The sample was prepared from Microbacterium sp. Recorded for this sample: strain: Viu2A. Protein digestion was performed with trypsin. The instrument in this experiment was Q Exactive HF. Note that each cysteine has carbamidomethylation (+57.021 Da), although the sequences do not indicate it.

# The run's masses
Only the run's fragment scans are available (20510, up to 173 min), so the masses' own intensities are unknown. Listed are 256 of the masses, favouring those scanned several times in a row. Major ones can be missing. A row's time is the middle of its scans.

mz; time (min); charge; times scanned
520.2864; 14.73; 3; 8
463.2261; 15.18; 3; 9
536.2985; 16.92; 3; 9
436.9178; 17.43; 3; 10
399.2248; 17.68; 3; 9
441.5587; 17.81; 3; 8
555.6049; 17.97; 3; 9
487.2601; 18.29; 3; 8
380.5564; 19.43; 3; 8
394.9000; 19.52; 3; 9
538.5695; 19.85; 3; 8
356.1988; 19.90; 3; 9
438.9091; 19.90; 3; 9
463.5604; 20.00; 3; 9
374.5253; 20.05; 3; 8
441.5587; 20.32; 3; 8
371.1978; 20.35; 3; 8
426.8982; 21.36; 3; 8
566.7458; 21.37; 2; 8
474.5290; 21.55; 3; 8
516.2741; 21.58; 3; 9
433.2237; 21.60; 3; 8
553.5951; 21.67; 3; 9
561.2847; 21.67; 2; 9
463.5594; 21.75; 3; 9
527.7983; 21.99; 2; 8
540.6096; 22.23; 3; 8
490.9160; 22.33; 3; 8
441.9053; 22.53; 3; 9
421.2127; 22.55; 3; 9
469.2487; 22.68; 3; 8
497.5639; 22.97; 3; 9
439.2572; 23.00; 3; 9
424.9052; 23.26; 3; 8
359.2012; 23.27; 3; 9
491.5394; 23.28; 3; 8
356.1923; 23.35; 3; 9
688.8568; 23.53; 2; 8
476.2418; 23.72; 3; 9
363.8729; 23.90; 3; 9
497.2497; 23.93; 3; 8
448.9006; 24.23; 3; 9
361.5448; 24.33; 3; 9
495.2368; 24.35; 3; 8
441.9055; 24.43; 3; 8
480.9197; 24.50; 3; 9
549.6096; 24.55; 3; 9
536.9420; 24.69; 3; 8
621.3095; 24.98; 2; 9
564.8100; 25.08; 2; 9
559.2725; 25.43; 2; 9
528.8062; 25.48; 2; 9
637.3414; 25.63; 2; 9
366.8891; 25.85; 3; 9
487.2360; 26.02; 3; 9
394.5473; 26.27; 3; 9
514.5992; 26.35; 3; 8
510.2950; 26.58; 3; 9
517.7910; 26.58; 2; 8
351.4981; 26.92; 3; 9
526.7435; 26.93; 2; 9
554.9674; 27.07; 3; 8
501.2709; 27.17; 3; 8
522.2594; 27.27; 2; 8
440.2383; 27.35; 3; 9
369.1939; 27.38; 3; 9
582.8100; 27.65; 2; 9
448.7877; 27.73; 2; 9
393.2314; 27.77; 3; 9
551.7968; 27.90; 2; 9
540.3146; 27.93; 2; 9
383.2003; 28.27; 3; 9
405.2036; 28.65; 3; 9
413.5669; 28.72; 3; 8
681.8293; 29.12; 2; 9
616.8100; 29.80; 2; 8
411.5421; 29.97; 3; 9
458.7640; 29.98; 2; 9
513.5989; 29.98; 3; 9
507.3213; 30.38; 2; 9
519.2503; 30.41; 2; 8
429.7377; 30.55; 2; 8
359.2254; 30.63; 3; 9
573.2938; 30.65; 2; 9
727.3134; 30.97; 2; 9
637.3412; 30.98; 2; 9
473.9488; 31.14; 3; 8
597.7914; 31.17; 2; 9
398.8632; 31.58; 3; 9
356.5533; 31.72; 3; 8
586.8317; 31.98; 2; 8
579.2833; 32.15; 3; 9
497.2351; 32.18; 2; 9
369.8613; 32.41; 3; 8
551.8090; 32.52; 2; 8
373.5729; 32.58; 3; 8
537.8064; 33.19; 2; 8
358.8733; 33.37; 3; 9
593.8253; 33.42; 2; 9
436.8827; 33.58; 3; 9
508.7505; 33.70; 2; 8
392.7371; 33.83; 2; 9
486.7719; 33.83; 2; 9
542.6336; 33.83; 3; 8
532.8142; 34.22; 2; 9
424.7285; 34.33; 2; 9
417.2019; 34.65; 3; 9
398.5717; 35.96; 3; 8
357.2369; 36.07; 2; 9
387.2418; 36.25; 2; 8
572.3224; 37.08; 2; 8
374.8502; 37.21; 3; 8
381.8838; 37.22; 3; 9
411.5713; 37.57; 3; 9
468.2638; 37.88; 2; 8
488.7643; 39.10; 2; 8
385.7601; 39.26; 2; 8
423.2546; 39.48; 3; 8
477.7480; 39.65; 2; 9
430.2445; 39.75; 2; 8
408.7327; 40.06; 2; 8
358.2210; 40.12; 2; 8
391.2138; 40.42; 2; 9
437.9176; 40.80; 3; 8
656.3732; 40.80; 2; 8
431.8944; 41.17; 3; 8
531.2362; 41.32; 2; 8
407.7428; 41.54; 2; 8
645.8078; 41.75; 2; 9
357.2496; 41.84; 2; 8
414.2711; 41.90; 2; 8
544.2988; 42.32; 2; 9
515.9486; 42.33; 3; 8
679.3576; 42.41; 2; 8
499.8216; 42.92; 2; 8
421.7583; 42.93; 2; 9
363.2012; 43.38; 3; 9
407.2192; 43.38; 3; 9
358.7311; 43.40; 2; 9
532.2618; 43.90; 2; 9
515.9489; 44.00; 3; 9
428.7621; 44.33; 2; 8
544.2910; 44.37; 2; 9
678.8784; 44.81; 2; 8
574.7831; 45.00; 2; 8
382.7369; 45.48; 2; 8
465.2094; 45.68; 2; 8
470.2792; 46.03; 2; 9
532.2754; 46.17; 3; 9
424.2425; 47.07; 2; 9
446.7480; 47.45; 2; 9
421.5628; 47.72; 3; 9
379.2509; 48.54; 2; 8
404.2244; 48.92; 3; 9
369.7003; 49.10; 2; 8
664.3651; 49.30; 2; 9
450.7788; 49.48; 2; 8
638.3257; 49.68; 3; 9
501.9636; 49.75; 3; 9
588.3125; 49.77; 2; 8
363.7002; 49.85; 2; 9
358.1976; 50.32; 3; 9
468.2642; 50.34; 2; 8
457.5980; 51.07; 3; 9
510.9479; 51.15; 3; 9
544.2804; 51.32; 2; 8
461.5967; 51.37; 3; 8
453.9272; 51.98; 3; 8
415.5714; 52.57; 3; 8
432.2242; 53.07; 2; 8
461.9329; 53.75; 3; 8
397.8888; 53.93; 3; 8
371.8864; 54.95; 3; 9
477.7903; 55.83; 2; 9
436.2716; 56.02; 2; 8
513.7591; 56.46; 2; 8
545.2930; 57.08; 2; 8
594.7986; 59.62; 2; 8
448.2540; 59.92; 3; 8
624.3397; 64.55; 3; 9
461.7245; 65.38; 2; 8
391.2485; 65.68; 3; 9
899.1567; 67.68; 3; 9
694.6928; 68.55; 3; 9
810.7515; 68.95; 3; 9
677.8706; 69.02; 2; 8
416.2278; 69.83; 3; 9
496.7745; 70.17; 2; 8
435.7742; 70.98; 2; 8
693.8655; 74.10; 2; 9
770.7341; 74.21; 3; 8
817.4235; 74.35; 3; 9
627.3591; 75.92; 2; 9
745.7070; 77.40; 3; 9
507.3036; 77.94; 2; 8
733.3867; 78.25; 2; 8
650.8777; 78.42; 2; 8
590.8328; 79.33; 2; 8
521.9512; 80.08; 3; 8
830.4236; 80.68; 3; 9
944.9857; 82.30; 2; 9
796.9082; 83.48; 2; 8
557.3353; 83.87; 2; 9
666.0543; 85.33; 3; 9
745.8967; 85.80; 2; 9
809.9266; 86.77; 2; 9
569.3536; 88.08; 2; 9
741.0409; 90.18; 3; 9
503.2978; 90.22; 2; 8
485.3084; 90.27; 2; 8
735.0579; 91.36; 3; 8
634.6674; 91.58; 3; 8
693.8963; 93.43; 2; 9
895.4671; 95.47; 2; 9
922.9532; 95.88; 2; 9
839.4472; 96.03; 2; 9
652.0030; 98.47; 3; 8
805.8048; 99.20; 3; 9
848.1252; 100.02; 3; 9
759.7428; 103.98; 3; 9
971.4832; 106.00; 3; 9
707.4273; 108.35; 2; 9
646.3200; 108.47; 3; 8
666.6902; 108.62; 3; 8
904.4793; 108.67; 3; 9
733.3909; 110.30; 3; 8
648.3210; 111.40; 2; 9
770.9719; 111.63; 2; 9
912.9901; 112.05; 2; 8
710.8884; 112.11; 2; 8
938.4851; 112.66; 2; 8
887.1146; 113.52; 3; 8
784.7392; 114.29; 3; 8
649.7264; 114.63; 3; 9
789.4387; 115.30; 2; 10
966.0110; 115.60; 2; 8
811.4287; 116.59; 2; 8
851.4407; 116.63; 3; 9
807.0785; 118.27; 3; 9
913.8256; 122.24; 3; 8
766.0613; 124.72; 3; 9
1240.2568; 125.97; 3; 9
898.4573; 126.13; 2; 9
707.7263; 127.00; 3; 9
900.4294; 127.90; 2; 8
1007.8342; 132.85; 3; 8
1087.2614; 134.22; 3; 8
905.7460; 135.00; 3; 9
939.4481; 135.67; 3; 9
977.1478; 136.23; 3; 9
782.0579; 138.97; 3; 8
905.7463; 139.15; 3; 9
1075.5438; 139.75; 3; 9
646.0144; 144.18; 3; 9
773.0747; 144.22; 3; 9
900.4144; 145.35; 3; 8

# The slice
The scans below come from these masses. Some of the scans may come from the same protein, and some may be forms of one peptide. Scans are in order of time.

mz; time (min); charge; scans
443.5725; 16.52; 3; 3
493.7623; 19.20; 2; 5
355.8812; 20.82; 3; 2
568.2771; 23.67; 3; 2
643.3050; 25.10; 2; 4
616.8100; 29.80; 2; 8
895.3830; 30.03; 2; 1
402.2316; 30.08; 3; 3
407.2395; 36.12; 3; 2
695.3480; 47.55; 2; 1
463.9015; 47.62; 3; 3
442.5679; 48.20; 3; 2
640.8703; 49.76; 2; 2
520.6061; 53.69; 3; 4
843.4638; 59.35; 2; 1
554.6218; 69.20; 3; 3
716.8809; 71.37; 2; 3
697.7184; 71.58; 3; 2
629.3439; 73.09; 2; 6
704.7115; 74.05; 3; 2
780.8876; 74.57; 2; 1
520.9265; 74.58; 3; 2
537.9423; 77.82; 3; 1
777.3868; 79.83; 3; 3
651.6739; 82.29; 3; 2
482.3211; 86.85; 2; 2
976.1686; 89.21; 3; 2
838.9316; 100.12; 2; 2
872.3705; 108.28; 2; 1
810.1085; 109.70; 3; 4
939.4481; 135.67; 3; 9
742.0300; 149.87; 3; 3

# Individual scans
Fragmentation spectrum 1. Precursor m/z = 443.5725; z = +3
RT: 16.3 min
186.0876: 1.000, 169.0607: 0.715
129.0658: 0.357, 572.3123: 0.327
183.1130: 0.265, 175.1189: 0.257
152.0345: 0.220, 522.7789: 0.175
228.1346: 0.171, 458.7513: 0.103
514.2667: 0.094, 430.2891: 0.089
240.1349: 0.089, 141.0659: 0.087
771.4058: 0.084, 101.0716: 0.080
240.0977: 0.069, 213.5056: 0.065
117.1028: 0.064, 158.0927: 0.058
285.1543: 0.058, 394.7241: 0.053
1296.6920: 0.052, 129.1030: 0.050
Best match: GQVQQAATDRVR
Certainty: almost certain, 99%
Alternative assignments: nothing close
Source protein: Protein translocase subunit SecA (secA, A0AAJ5V9M0, Microbacterium maritypicum)
Interpreted peaks: y1 +R at 175.1189; y3 +RV at 430.2891; y7(2+) at 394.7241; y8(2+) +Q at 458.7513; y9(2+) +Q at 522.7789; y10(2+) +V at 572.3123; b2 +GQ at 186.0876; b3 +V at 285.1543; y7-NH3 at 771.4058; y9-NH3(2+) at 514.2667; b2-NH3 at 169.0607; a2 at 158.0927; int. QV at 228.1346; imm. Q at 101.0716

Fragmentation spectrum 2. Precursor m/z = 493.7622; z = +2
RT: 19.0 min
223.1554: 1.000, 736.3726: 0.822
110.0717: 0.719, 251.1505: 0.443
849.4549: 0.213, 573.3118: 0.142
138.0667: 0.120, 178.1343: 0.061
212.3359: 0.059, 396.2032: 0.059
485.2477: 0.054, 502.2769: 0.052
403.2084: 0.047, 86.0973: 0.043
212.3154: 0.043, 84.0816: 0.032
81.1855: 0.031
Best match: HIYAVGGNR
Certainty: almost certain, 99%
Alternative assignments: nothing close
Source protein: Xylose transport system permease protein XylH (MLI01_25330, A0A4Y4B780, Microbacterium maritypicum)
Interpreted peaks: y4 at 403.2084; y5 +V at 502.2769; y6 +A at 573.3118; y7 +Y at 736.3726; y8 +I at 849.4549; b2 +HI at 251.1505; b4 +YA at 485.2477; b3-H2O at 396.2032; a2 at 223.1554; imm. L/I at 86.0973; imm. H at 110.0717

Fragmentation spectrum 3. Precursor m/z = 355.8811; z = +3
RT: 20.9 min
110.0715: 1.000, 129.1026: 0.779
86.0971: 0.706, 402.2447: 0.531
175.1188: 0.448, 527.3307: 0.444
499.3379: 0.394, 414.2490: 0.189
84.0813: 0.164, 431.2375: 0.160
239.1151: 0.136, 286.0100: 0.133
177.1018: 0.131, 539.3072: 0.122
Best match: RLSGLHQVR
Certainty: almost certain, 99%
Alternative assignments: nothing close
Source protein: 3'-5' exonuclease (MLI01_19570, A0A4Y4B8M2, Microbacterium maritypicum)
Interpreted peaks: y1 +R at 175.1188; y3 +QV at 402.2447; y4 +H at 539.3072; b4 at 414.2490; b5 +L at 527.3307; a5 at 499.3379; imm. L/I at 86.0971; imm. H at 110.0715

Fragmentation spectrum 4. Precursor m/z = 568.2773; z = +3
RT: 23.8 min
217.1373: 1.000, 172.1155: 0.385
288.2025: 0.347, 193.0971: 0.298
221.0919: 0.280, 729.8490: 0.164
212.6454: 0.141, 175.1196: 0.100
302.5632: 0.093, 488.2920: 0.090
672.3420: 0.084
Best match: MIDSTHSSAERAEIR
Certainty: highly likely, 90%
Alternative assignments: nothing close
Source protein: Glycerol-3-phosphate dehydrogenase/oxidase (PWF71_08975, A0AAJ5SGR0, Microbacterium maritypicum)
Interpreted peaks: y1 +R at 175.1196; y2 +I at 288.2025; y4 +AE at 488.2920; y12(2+) at 672.3420; y13(2+) +D at 729.8490; a2 at 217.1373

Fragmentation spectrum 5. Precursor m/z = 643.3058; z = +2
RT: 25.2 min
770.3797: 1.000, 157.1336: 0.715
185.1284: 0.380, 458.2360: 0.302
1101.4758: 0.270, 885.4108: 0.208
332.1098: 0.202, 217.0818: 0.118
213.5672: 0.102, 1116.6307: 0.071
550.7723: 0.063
Best match: ALSEDPNTPADR
Certainty: highly likely, 90%
Alternative assignments: nothing close
Source protein: GH92 family glycosyl hydrolase (PWF71_00085, A0AAJ6ANF5, Microbacterium maritypicum)
Interpreted peaks: y4 at 458.2360; y7 +PNT at 770.3797; y8 +D at 885.4108; y10 +SE at 1101.4758; b2 +AL at 185.1284; a2 at 157.1336; int. SE at 217.0818; int. SED at 332.1098

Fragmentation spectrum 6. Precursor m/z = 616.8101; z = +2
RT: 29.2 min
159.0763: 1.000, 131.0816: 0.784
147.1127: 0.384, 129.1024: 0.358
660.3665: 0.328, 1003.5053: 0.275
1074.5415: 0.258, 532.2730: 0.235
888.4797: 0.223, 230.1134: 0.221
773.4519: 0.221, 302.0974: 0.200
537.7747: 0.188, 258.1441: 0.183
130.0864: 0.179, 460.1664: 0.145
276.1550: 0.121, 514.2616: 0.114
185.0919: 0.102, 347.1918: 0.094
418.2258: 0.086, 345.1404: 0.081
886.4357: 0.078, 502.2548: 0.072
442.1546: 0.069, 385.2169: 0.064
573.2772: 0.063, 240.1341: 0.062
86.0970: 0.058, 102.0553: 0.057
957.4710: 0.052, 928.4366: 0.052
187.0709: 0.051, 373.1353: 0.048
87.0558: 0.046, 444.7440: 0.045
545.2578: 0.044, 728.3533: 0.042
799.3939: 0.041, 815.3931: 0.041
Best match: SAADDIKNAAEK
Certainty: almost certain, 99%
Alternative assignments: nothing close
Source protein: CsbD family protein (NMQ05_15320, A0ACD4B4J5, Microbacterium maritypicum)
Interpreted peaks: y1 +K at 147.1127; y2 +E at 276.1550; y3 +A at 347.1918; y4 +A at 418.2258; y5 +N at 532.2730; y6 +K at 660.3665; y7 +I at 773.4519; y8 +D at 888.4797; y8(2+) at 444.7440; y9 +D at 1003.5053; y9(2+) at 502.2548; y10 +A at 1074.5415; y10(2+) at 537.7747; b2 +SA at 159.0763; b3 +A at 230.1134; b4 +D at 345.1404; b5 +D at 460.1664; b8 +IKN at 815.3931; b10 +AA at 957.4710; y1-H2O at 129.1024; y1-NH3 at 130.0864; y2-H2O at 258.1441; y5-H2O at 514.2616; b5-H2O at 442.1546; a2 at 131.0816; int. AD at 187.0709; int. ADD at 302.0974; int. AADD at 373.1353; int. KNAA at 385.2169; imm. L/I at 86.0970; imm. N at 87.0558; imm. E at 102.0553

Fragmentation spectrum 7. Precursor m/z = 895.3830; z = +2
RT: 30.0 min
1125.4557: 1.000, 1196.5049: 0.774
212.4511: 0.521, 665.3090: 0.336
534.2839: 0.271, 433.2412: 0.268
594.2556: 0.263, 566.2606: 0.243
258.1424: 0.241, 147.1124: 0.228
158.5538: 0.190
Best match: (ac)-STPEHASDEEMTSAQK
Certainty: highly likely, 90%
Alternative assignments: nothing close
Source protein: Multidrug transporter (NMQ05_17170, A0ACD4B5H9, Microbacterium maritypicum)
Interpreted peaks: y1 +K at 147.1124; y4 +SAQ at 433.2412; y5 +T at 534.2839; y10 at 1125.4557; y11 +A at 1196.5049; b5 at 594.2556; y2-NH3 at 258.1424

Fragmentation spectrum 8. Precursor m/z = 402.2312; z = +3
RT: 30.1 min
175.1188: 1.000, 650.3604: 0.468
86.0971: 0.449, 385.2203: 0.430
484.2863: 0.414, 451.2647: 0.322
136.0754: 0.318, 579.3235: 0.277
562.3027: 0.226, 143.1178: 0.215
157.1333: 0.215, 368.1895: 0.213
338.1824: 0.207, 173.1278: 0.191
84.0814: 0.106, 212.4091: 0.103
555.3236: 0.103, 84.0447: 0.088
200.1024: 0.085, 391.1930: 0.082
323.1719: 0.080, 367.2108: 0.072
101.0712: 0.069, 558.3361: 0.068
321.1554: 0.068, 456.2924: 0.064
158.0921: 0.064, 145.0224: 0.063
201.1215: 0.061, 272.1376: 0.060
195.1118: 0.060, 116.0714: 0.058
Best match: KAGQVAAQLYR
Certainty: almost certain, 99%
Alternative assignments: nothing close
Source protein: Peptidoglycan DD-metalloendopeptidase family protein (NMQ05_02825, A0ACD4B860, Microbacterium maritypicum)
Interpreted peaks: y1 +R at 175.1188; y2 +Y at 338.1824; y3 +L at 451.2647; y4 +Q at 579.3235; y5 +A at 650.3604; b4 at 385.2203; b5 +V at 484.2863; b6 +A at 555.3236; y1-NH3 at 158.0921; y2-NH3 at 321.1554; y4-NH3 at 562.3027; b4-H2O at 367.2108; b4-NH3 at 368.1895; a5 at 456.2924; int. AQ at 200.1024; imm. Q-NH3 at 84.0447; imm. K-NH3 at 84.0814; imm. L/I at 86.0971; imm. Q at 101.0712; imm. Y at 136.0754

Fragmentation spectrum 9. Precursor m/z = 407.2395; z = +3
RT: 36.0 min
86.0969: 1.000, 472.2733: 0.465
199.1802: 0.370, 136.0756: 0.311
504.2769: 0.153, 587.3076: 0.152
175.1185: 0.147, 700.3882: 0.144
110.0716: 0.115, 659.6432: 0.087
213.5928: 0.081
Best match: IVHLGLGAFHR
Certainty: highly likely, 90%
Alternative assignments: nothing close
Source protein: Mannitol-1-phosphate 5-dehydrogenase (NS220_06340, A0A147EYJ6, Microbacterium testaceum)
Interpreted peaks: y1 +R at 175.1185; y5 at 587.3076; y6 +L at 700.3882; y9(2+) +HLG at 504.2769; imm. L/I at 86.0969; imm. H at 110.0716

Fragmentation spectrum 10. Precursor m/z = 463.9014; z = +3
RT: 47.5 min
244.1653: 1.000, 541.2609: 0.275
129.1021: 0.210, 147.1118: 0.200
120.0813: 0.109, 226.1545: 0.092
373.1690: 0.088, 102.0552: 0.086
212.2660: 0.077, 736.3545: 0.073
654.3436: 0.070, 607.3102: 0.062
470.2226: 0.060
Best match: KEDPALETFDPK
Certainty: almost certain, 99%
Alternative assignments: nothing close
Source protein: Xylose transport system permease protein XylH (MLI01_25330, A0A4Y4B780, Microbacterium maritypicum)
Interpreted peaks: y1 +K at 147.1118; y2 +P at 244.1653; y5 +TFD at 607.3102; y6 +E at 736.3545; b3 +KED at 373.1690; b4 +P at 470.2226; b5 +A at 541.2609; b6 +L at 654.3436; y1-H2O at 129.1021; y2-H2O at 226.1545; imm. E at 102.0552; imm. F at 120.0813

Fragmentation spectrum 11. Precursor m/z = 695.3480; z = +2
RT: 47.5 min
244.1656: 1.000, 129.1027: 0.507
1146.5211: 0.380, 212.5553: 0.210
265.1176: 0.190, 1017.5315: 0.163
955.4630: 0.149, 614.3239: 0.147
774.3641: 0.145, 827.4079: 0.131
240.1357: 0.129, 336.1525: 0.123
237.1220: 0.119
Best match: KEDPALETFDPK
Certainty: about even, 60%
Alternative assignments: nothing close
Source protein: Xylose transport system permease protein XylH (MLI01_25330, A0A4Y4B780, Microbacterium maritypicum), if the peptide is right
Interpreted peaks: y2 +PK at 244.1656; y9 at 1017.5315; b10 at 1146.5211; y1-H2O at 129.1027; b2-H2O at 240.1357

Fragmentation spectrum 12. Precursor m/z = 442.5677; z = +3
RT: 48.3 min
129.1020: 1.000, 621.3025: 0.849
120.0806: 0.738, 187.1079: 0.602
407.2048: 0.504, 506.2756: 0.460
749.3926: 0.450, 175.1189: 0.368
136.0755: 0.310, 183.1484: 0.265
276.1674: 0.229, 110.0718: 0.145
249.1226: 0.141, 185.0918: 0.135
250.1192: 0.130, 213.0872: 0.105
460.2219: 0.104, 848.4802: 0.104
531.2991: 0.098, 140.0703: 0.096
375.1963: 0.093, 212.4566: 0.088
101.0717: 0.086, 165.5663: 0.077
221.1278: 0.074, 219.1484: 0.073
Best match: QTTFVKDVMTR
Certainty: almost certain, 99%
Alternative assignments: nothing close
Source protein: IMP dehydrogenase (guaB, A0ACD4B9H0, Microbacterium maritypicum)
Interpreted peaks: y1 +R at 175.1189; y2 +T at 276.1674; y3 +M at 407.2048; y4 +V at 506.2756; y5 +D at 621.3025; y6 +K at 749.3926; y6(2+) at 375.1963; y7 +V at 848.4802; b2-NH3 at 213.0872; b4-H2O at 460.2219; a1 at 101.0717; int. TF-CO at 221.1278; int. TF at 249.1226; imm. F at 120.0806

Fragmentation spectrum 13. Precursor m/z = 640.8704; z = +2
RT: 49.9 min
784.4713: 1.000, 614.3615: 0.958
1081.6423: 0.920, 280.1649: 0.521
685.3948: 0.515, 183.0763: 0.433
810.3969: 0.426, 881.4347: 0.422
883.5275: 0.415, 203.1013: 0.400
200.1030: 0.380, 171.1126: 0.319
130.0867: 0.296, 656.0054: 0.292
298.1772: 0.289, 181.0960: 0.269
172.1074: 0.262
Best match: AQPTVVAPIASAR
Certainty: highly likely, 90%
Alternative assignments: nothing close
Source protein: Oxidoreductase (mocA, A0A4Y4B1R4, Microbacterium maritypicum)
Interpreted peaks: y6 at 614.3615; y7 +A at 685.3948; y8 +V at 784.4713; y9 +V at 883.5275; y11 +PT at 1081.6423; b2 +AQ at 200.1030; b2-NH3 at 183.0763; a2 at 172.1074; int. VA at 171.1126; int. PTV-H2O at 280.1649; int. PTV at 298.1772

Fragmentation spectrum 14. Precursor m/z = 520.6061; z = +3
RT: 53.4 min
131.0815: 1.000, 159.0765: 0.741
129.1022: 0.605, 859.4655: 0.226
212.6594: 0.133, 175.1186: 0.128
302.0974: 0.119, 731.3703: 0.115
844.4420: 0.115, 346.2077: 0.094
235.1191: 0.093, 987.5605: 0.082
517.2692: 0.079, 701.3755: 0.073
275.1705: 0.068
Compared with scan 6, the neutral mass is about 327.19 Da heavier. The peaks in common include that scan's b2. Moved by the same mass, divided by the ion's charge: scan 6's y5 to 859.4655 (y9 here), y6 to 987.5605 (y10 here), y10(2+) to 701.3755 (y14(2+) here).
Best match: SAADDIKNAAEKAAGK
Certainty: highly likely, 90%
Alternative assignments: nothing close
Source protein: CsbD family protein (NMQ05_15320, A0ACD4B4J5, Microbacterium maritypicum)
Interpreted peaks: y3 +AGK at 275.1705; y4 +A at 346.2077; y9 at 859.4655; y10 +K at 987.5605; y14(2+) at 701.3755; b2 +SA at 159.0765; y1-H2O at 129.1022; a2 at 131.0815; int. ADD at 302.0974

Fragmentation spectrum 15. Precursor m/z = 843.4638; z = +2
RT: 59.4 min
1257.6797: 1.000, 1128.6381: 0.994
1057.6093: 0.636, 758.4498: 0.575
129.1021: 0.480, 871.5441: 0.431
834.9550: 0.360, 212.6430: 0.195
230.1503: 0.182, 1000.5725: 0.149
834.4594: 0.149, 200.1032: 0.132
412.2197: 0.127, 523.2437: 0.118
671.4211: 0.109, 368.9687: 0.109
Best match: QATKEAGEISGLNVLR
Certainty: almost certain, 99%
Alternative assignments: nothing close
Source protein: Molecular chaperone DnaK (dnaK, A0ACD4B5A9, Microbacterium maritypicum)
Interpreted peaks: y6 at 671.4211; y7 +S at 758.4498; y8 +I at 871.5441; y9 +E at 1000.5725; y10 +G at 1057.6093; y11 +A at 1128.6381; y12 +E at 1257.6797; b2 +QA at 200.1032; b4-NH3 at 412.2197; prec-H2O(2+) at 834.4594; prec-NH3(2+) at 834.9550; int. TK at 230.1503

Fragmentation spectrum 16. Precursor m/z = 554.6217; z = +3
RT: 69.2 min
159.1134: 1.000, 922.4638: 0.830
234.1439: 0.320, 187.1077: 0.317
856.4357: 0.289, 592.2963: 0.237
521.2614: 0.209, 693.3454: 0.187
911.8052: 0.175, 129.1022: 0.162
Best match: GGYSHVIAALTATGESK
Certainty: highly likely, 90%
Alternative assignments: nothing close
Source protein: UDP-N-acetylglucosamine 1-carboxyvinyltransferase (murA, A0ACD4B1I0, Microbacterium maritypicum)
Interpreted peaks: y2 +SK at 234.1439; y5 +TGE at 521.2614; y6 +A at 592.2963; y7 +T at 693.3454; b9 at 856.4357; y1-H2O at 129.1022

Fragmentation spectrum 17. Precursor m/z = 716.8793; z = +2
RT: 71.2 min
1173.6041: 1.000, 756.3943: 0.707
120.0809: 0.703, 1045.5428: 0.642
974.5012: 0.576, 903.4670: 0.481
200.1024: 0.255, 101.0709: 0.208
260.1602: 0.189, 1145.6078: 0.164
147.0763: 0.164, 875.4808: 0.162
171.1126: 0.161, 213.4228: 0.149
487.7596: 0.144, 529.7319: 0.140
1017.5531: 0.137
Best match: ARLESAQFAAQLGA
Certainty: highly likely, 90%
Alternative assignments: nothing close
Source protein: Dihydrolipoamide acetyltransferase component of pyruvate dehydrogenase complex (MLI01_19820, A0A4Y4BAF7, Microbacterium maritypicum)
Interpreted peaks: y2 +GA at 147.0763; y3 +L at 260.1602; b7 at 756.3943; b8 +F at 903.4670; b9 +A at 974.5012; b9(2+) at 487.7596; b10 +A at 1045.5428; b11 +Q at 1173.6041; a10 at 1017.5531; a11 at 1145.6078; int. LG at 171.1126; int. AQ at 200.1024; imm. Q at 101.0709; imm. F at 120.0809

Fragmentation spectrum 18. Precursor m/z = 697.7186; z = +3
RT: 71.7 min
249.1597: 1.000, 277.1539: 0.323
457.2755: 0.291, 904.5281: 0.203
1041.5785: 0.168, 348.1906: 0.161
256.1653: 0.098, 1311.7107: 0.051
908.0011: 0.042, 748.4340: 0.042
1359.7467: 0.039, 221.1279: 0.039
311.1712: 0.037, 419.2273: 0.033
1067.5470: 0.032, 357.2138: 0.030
Best match: YIAALTFGNVHGVYKPGGVK
Certainty: highly likely, 90%
Alternative assignments: nothing close
Source protein: Fructose-bisphosphate aldolase (fbaA, A0AAD3X654, Microbacterium maritypicum)
Interpreted peaks: y5 at 457.2755; y7 +YK at 748.4340; y9 +GV at 904.5281; y10 +H at 1041.5785; y13 +GNV at 1311.7107; y18(2+) at 908.0011; b2 +YI at 277.1539; b3 +A at 348.1906; b4 +A at 419.2273; a2 at 249.1597; int. IAA at 256.1653; int. PGGV at 311.1712; int. AALT at 357.2138

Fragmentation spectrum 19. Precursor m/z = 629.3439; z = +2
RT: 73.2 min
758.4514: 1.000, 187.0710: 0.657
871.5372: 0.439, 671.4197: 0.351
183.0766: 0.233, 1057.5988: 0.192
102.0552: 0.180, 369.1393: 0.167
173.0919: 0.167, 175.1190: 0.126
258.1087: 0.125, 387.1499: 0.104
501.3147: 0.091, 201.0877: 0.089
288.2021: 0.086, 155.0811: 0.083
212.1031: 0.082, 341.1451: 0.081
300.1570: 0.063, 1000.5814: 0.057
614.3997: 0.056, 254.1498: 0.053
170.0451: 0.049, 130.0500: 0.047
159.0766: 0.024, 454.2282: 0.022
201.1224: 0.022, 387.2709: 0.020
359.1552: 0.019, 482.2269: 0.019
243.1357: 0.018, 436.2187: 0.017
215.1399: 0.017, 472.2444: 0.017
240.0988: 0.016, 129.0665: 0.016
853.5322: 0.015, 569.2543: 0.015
Compared with scan 15, the neutral mass is about 428.24 Da lighter. Shared peaks include scan 15's y6, y7, y8, y9 and y10.
Best match: EAGEISGLNVLR
Certainty: almost certain, 99%
Alternative assignments: nothing close
Source protein: Molecular chaperone DnaK (dnaK, A0ACD4B5A9, Microbacterium maritypicum)
Interpreted peaks: y1 +R at 175.1190; y2 +L at 288.2021; y3 +V at 387.2709; y4 +N at 501.3147; y5 +L at 614.3997; y6 +G at 671.4197; y7 +S at 758.4514; y8 +I at 871.5372; y9 +E at 1000.5814; y10 +G at 1057.5988; b2 +EA at 201.0877; b3 +G at 258.1087; b4 +E at 387.1499; y8-H2O at 853.5322; b2-H2O at 183.0766; b3-H2O at 240.0988; b4-H2O at 369.1393; b5-H2O at 482.2269; b6-H2O at 569.2543; a1 at 102.0552; a2 at 173.0919; a4 at 359.1552; int. AG at 129.0665; int. GE-CO at 159.0766; int. GE at 187.0710; int. IS at 201.1224; int. EI-CO at 215.1399; int. EI at 243.1357; int. GEI at 300.1570

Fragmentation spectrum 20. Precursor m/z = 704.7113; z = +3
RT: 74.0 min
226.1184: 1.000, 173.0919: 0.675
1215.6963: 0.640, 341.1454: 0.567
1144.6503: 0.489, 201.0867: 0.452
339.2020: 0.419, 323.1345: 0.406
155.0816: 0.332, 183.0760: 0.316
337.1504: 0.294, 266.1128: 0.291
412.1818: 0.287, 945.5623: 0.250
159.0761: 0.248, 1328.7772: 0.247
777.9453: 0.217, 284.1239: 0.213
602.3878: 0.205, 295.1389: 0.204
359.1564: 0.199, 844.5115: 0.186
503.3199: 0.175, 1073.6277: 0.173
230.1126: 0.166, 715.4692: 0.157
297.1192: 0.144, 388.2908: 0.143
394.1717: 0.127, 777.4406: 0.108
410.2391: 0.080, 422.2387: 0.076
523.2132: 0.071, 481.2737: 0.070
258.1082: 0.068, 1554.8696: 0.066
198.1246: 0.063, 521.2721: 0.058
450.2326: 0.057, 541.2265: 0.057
Best match: EATGAEPQIAAQTEIVDKLK
Certainty: almost certain, 99%
Alternative assignments: nothing close
Source protein: PspA/IM30 family protein (F6W70_06225, A0AAD3X4A0, Microbacterium maritypicum)
Interpreted peaks: y3 +KLK at 388.2908; y4 +D at 503.3199; y5 +V at 602.3878; y6 +I at 715.4692; y7 +E at 844.5115; y8 +T at 945.5623; y9 +Q at 1073.6277; y10 +A at 1144.6503; y11 +A at 1215.6963; y12 +I at 1328.7772; y14(2+) +PQ at 777.4406; b2 +EA at 201.0867; b4 +TG at 359.1564; b2-H2O at 183.0760; b3-H2O at 284.1239; b4-H2O at 341.1454; b5-H2O at 412.1818; b6-H2O at 541.2265; a2 at 173.0919; int. TG at 159.0761; int. PQ-CO at 198.1246; int. PQ at 226.1184; int. QT at 230.1126; int. GAE at 258.1082; int. PQI at 339.2020; int. PQIA at 410.2391; int. PQIAA at 481.2737

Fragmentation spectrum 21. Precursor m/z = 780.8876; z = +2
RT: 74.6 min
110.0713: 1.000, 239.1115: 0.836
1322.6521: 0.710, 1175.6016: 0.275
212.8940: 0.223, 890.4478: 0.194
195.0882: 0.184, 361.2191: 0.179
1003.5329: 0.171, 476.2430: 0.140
Best match: HTFGDISEVVDVSR
Certainty: highly likely, 90%
Alternative assignments: nothing close
Source protein: Peptide chain release factor 2 (prfB, A0ACD4BA32, Microbacterium maritypicum)
Interpreted peaks: y3 +VSR at 361.2191; y4 +D at 476.2430; y8 at 890.4478; y9 +I at 1003.5329; y11 +GD at 1175.6016; y12 +F at 1322.6521; b2 +HT at 239.1115; imm. H at 110.0713

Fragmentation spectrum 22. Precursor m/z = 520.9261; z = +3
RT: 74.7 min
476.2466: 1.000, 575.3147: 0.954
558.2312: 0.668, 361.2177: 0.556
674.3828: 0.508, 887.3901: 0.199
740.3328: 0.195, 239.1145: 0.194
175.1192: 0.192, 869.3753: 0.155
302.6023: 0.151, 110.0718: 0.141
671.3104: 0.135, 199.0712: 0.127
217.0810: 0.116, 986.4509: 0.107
Same neutral mass as scan 21, in a different charge state and at about the same time. Shared peaks include that scan's b2, y3 and y4.
Best match: HTFGDISEVVDVSR
Certainty: almost certain, 99%
Alternative assignments: nothing close
Source protein: Peptide chain release factor 2 (prfB, A0ACD4BA32, Microbacterium maritypicum)
Interpreted peaks: y1 +R at 175.1192; y3 +VS at 361.2177; y4 +D at 476.2466; y5 +V at 575.3147; y6 +V at 674.3828; b2 +HT at 239.1145; b5 +FGD at 558.2312; b6 +I at 671.3104; b8 +SE at 887.3901; b9 +V at 986.4509; b7-H2O at 740.3328; b8-H2O at 869.3753; int. SE-H2O at 199.0712; int. SE at 217.0810; imm. H at 110.0718

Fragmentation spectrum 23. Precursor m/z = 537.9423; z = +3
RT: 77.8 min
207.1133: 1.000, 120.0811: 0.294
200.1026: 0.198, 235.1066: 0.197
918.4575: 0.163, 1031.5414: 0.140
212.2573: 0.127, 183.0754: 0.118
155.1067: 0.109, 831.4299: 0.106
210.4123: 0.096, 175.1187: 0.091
Best match: SFAQFLSDNKDALR
Certainty: highly likely, 90%
Alternative assignments: nothing close
Source protein: Dipeptidase (MLI01_10630, A0A4Y4B359, Microbacterium maritypicum)
Interpreted peaks: y1 +R at 175.1187; y7 at 831.4299; y8 +S at 918.4575; y9 +L at 1031.5414; b2 +SF at 235.1066; a2 at 207.1133; int. AQ at 200.1026; imm. F at 120.0811

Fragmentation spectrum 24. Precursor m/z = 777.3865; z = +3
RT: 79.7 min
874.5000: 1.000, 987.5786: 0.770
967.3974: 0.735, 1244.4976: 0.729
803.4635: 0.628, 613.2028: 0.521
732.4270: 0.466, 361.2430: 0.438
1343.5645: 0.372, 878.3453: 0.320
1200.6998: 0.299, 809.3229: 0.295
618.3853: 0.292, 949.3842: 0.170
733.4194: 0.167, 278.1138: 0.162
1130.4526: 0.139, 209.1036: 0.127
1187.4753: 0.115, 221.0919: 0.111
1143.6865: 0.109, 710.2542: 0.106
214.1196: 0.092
Best match: AHECDPVSAYGGVIAANGTVTLK
Certainty: almost certain, 99%
Alternative assignments: nothing close
Source protein: Bifunctional phosphoribosylaminoimidazolecarboxamide formyltransferase/IMP cyclohydrolase (purH, A0ACD4B8Z2, Microbacterium maritypicum)
Interpreted peaks: y3 +TLK at 361.2430; y6 +GTV at 618.3853; y7 +N at 732.4270; y8 +A at 803.4635; y9 +A at 874.5000; y10 +I at 987.5786; y12 +GV at 1143.6865; y13 +G at 1200.6998; b2 +AH at 209.1036; b5 +ECD at 613.2028; b6 +P at 710.2542; b7 +V at 809.3229; b9 +SA at 967.3974; b10 +Y at 1130.4526; b11 +G at 1187.4753; b12 +G at 1244.4976; b13 +V at 1343.5645; b8-H2O at 878.3453; b9-H2O at 949.3842; int. GGV at 214.1196; int. YG at 221.0919; int. YGG at 278.1138

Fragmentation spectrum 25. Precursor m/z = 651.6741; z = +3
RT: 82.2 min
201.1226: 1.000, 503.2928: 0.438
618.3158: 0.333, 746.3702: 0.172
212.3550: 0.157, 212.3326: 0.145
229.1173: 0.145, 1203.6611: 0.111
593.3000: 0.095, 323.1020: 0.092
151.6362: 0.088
Best match: DLGLDVHAITATGADGAVTR
Certainty: about even, 60%
Alternative assignments: nothing close
Source protein: a variant or close relative of Dihydrolipoamide acetyltransferase component of pyruvate dehydrogenase complex (F6W70_14760, A0AAD3ZYM6, Microbacterium maritypicum), if the peptide is right
Interpreted peaks: y5 at 503.2928; y6 +D at 618.3158; y8 +GA at 746.3702; b2 +DL at 229.1173; a2 at 201.1226

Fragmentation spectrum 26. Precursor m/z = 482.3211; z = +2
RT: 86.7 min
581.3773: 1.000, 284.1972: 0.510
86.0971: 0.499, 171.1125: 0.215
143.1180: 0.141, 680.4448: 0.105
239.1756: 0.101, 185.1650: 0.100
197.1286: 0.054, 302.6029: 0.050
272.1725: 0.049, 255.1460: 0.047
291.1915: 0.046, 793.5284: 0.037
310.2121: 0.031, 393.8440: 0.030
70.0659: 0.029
Best match: GLLVPVLPR
Certainty: almost certain, 99%
Alternative assignments: nothing close
Source protein: Dihydrolipoamide acetyltransferase component of pyruvate dehydrogenase complex (F6W70_14760, A0AAD3ZYM6, Microbacterium maritypicum)
Interpreted peaks: y2 +PR at 272.1725; y5 +PVL at 581.3773; y5(2+) at 291.1915; y6 +V at 680.4448; y7 +L at 793.5284; b2 +GL at 171.1125; b3 +L at 284.1972; y2-NH3 at 255.1460; a2 at 143.1180; int. VP at 197.1286; int. LVP at 310.2121; imm. P at 70.0659; imm. L/I at 86.0971

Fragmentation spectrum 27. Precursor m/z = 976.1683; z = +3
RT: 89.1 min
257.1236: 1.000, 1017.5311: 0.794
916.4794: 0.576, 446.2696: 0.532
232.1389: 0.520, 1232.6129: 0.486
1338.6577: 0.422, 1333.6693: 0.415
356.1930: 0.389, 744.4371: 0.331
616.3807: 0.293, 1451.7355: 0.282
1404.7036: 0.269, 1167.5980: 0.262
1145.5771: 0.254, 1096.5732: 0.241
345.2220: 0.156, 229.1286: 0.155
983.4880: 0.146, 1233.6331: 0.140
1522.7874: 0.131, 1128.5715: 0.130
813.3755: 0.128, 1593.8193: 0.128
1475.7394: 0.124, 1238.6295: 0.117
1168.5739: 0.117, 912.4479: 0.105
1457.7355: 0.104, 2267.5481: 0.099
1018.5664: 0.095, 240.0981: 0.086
Best match: NAAVPTDRIDDVAIAATSQTGDQGLTLGR
Certainty: almost certain, 99%
Alternative assignments: nothing close
Source protein: Thiolase family protein (NMQ05_08500, A0ACD4BAB6, Microbacterium maritypicum)
Interpreted peaks: y2 +GR at 232.1389; y3 +L at 345.2220; y4 +T at 446.2696; y6 +GL at 616.3807; y7 +Q at 744.4371; y9 +GD at 916.4794; y10 +T at 1017.5311; y11 +Q at 1145.5771; y12 +S at 1232.6129; y13 +T at 1333.6693; y14 +A at 1404.7036; y15 +A at 1475.7394; b3 +NAA at 257.1236; b4 +V at 356.1930; b11 at 1168.5739; b13 +VA at 1338.6577; b14 +I at 1451.7355; b15 +A at 1522.7874; b16 +A at 1593.8193; y11-NH3 at 1128.5715; y15-H2O at 1457.7355; b3-NH3 at 240.0981; a3 at 229.1286

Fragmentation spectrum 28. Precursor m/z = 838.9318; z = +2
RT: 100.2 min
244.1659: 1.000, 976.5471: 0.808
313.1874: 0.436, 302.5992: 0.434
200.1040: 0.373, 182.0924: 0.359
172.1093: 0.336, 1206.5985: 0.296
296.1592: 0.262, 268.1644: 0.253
Best match: QAIASDDPVIFFEPK
Certainty: highly likely, 90%
Alternative assignments: nothing close
Source protein: Alpha-ketoacid dehydrogenase subunit beta (NMQ05_09280, A0ACD4B147, Microbacterium maritypicum)
Interpreted peaks: y2 +PK at 244.1659; y8 at 976.5471; y10 +DD at 1206.5985; b2 +QA at 200.1040; b3 +I at 313.1874; b2-H2O at 182.0924; b3-NH3 at 296.1592; a2 at 172.1093

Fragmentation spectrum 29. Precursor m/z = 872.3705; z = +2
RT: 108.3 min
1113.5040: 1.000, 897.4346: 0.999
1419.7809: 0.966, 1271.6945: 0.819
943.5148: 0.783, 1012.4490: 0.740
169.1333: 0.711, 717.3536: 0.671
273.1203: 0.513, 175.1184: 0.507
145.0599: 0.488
Best match: SGAGGDDATDFAEMLMR
Certainty: highly likely, 90%
Alternative assignments: nothing close
Source protein: Peptide chain release factor 2 (prfB, A0ACD4BA32, Microbacterium maritypicum)
Interpreted peaks: y1 +R at 175.1184; y7 at 897.4346; y8 +D at 1012.4490; y9 +T at 1113.5040; b2 +SG at 145.0599; b4 +AG at 273.1203

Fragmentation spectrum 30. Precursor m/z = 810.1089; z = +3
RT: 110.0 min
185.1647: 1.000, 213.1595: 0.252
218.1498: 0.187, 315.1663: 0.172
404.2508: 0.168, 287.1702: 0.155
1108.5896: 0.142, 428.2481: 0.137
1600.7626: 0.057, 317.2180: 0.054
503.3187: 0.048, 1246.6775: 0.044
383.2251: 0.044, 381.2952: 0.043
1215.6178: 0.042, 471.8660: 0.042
Best match: LVSGGLLLQDADRFPDDIVSVAK
Certainty: highly likely, 90%
Alternative assignments: nothing close
Source protein: Bifunctional phosphoribosylaminoimidazolecarboxamide formyltransferase/IMP cyclohydrolase (purH, A0ACD4B8Z2, Microbacterium maritypicum)
Interpreted peaks: y2 +AK at 218.1498; y3 +V at 317.2180; y4 +S at 404.2508; y5 +V at 503.3187; y11 at 1246.6775; y21(2+) at 1108.5896; b2 +LV at 213.1595; a2 at 185.1647; int. SGGL at 315.1663

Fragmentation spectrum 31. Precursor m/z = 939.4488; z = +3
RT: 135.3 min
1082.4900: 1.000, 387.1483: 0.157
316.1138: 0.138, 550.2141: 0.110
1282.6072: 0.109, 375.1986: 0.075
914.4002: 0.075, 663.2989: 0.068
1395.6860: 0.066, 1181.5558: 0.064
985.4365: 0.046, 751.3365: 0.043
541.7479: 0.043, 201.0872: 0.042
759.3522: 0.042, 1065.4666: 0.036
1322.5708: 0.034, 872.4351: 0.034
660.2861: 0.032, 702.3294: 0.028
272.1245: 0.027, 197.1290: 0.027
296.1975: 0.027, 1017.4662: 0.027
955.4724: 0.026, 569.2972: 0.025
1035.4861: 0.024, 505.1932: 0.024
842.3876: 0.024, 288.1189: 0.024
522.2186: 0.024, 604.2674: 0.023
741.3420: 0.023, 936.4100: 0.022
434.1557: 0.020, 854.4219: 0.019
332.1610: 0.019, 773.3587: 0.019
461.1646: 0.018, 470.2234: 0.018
Best match: DAEAYLGDTVTDAVITVPAYFNDAER
Certainty: almost certain, 99%
Alternative assignments: nothing close
Source protein: Molecular chaperone DnaK (dnaK, A0ACD4B5A9, Microbacterium maritypicum)
Interpreted peaks: y3 +AER at 375.1986; y5 +ND at 604.2674; y6 +F at 751.3365; y7 +Y at 914.4002; y8 +A at 985.4365; y9 +P at 1082.4900; y9(2+) at 541.7479; y10 +V at 1181.5558; y11 +T at 1282.6072; y12 +I at 1395.6860; b3 +DAE at 316.1138; b4 +A at 387.1483; b5 +Y at 550.2141; b6 +L at 663.2989; b13 at 1322.5708; y9-NH3 at 1065.4666; a3 at 288.1189; a5 at 522.2186; int. VP at 197.1290; int. AE at 201.0872; int. AEA at 272.1245; int. PAY at 332.1610

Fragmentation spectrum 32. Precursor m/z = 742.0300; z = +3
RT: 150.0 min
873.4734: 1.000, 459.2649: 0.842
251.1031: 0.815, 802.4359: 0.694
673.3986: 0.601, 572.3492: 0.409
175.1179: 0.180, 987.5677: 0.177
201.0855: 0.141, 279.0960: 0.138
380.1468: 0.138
Best match: DYTNSIADAESAIAETIGNLR
Certainty: highly likely, 90%
Alternative assignments: nothing close
Source protein: PspA/IM30 family protein (F6W70_06225, A0AAD3X4A0, Microbacterium maritypicum)
Interpreted peaks: y1 +R at 175.1179; y4 +GNL at 459.2649; y5 +I at 572.3492; y6 +T at 673.3986; y7 +E at 802.4359; y8 +A at 873.4734; b2 +DY at 279.0960; b3 +T at 380.1468; a2 at 251.1031; int. AE at 201.0855

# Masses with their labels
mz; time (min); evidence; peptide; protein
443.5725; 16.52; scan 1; GQVQQAATDRVR; secA
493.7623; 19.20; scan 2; HIYAVGGNR; Xylose transport system permease protein XylH (A0A4Y4B780)
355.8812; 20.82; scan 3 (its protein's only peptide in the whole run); RLSGLHQVR; 3'-5' exonuclease (A0A4Y4B8M2) (rests on one peptide)
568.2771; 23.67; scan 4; MIDSTHSSAERAEIR; Glycerol-3-phosphate dehydrogenase/oxidase (A0AAJ5SGR0)
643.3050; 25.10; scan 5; ALSEDPNTPADR; GH92 family glycosyl hydrolase (A0AAJ6ANF5)
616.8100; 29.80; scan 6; SAADDIKNAAEK; CsbD family protein (A0ACD4B4J5)
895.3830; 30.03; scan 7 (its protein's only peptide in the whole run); (ac)-STPEHASDEEMTSAQK; Multidrug transporter (A0ACD4B5H9) (rests on one peptide)
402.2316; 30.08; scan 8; KAGQVAAQLYR; Peptidoglycan DD-metalloendopeptidase family protein (A0ACD4B860)
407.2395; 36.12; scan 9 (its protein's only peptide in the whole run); IVHLGLGAFHR; Mannitol-1-phosphate 5-dehydrogenase (A0A147EYJ6) (rests on one peptide)
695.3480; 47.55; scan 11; KEDPALETFDPK (uncertain); Xylose transport system permease protein XylH (A0A4Y4B780), if the peptide is right
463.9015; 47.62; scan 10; KEDPALETFDPK; Xylose transport system permease protein XylH (A0A4Y4B780)
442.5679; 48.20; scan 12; QTTFVKDVMTR; guaB
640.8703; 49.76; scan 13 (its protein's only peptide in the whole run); AQPTVVAPIASAR; mocA (rests on one peptide)
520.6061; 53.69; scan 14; SAADDIKNAAEKAAGK; CsbD family protein (A0ACD4B4J5)
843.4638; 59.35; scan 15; QATKEAGEISGLNVLR; dnaK
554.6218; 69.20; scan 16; GGYSHVIAALTATGESK; murA
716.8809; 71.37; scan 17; ARLESAQFAAQLGA; Dihydrolipoamide acetyltransferase component of pyruvate dehydrogenase complex (A0A4Y4BAF7)
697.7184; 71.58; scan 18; YIAALTFGNVHGVYKPGGVK; fbaA
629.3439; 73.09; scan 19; EAGEISGLNVLR; dnaK
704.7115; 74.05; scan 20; EATGAEPQIAAQTEIVDKLK; PspA/IM30 family protein (A0AAD3X4A0)
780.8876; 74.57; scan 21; HTFGDISEVVDVSR; prfB
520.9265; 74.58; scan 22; HTFGDISEVVDVSR; prfB
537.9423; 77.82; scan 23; SFAQFLSDNKDALR; Dipeptidase (A0A4Y4B359)
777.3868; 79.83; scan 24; AHECDPVSAYGGVIAANGTVTLK; purH
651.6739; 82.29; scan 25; DLGLDVHAITATGADGAVTR (uncertain); a variant or close relative of Dihydrolipoamide acetyltransferase component of pyruvate dehydrogenase complex (A0AAD3ZYM6), if the peptide is right
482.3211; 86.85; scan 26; GLLVPVLPR; Dihydrolipoamide acetyltransferase component of pyruvate dehydrogenase complex (A0AAD3ZYM6)
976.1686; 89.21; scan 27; NAAVPTDRIDDVAIAATSQTGDQGLTLGR; Thiolase family protein (A0ACD4BAB6)
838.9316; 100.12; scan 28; QAIASDDPVIFFEPK; Alpha-ketoacid dehydrogenase subunit beta (A0ACD4B147)
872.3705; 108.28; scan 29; SGAGGDDATDFAEMLMR; prfB
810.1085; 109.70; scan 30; LVSGGLLLQDADRFPDDIVSVAK; purH
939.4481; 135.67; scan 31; DAEAYLGDTVTDAVITVPAYFNDAER; dnaK
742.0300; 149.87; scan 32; DYTNSIADAESAIAETIGNLR; PspA/IM30 family protein (A0AAD3X4A0)

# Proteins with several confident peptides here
- Scans 2 and 10: 2 peptides of Xylose transport system permease protein XylH (MLI01_25330, A0A4Y4B780, Microbacterium maritypicum). These scans cover residues 284-292 and 425-436 of its 456 residues. Scan 11 may belong here too.
- Scans 6 and 14: 2 peptides of CsbD family protein (NMQ05_15320, A0ACD4B4J5, Microbacterium maritypicum). These scans cover residues 2-17 of its 68 residues.
- Scans 15, 19 and 31: 3 peptides of Molecular chaperone DnaK (dnaK, A0ACD4B5A9, Microbacterium maritypicum). These scans cover residues 102-143 of its 621 residues.
- Scans 20 and 32: 2 peptides of PspA/IM30 family protein (F6W70_06225, A0AAD3X4A0, Microbacterium maritypicum). These scans cover residues 38-58 and 117-136 of its 247 residues.
- Scans 21, 22 and 29: 2 peptides of Peptide chain release factor 2 (prfB, A0ACD4BA32, Microbacterium maritypicum). These scans cover residues 15-28 and 133-149 of its 369 residues.
- Scans 24 and 30: 2 peptides of Bifunctional phosphoribosylaminoimidazolecarboxamide formyltransferase/IMP cyclohydrolase (purH, A0ACD4B8Z2, Microbacterium maritypicum). These scans cover residues 314-336 and 386-408 of its 535 residues.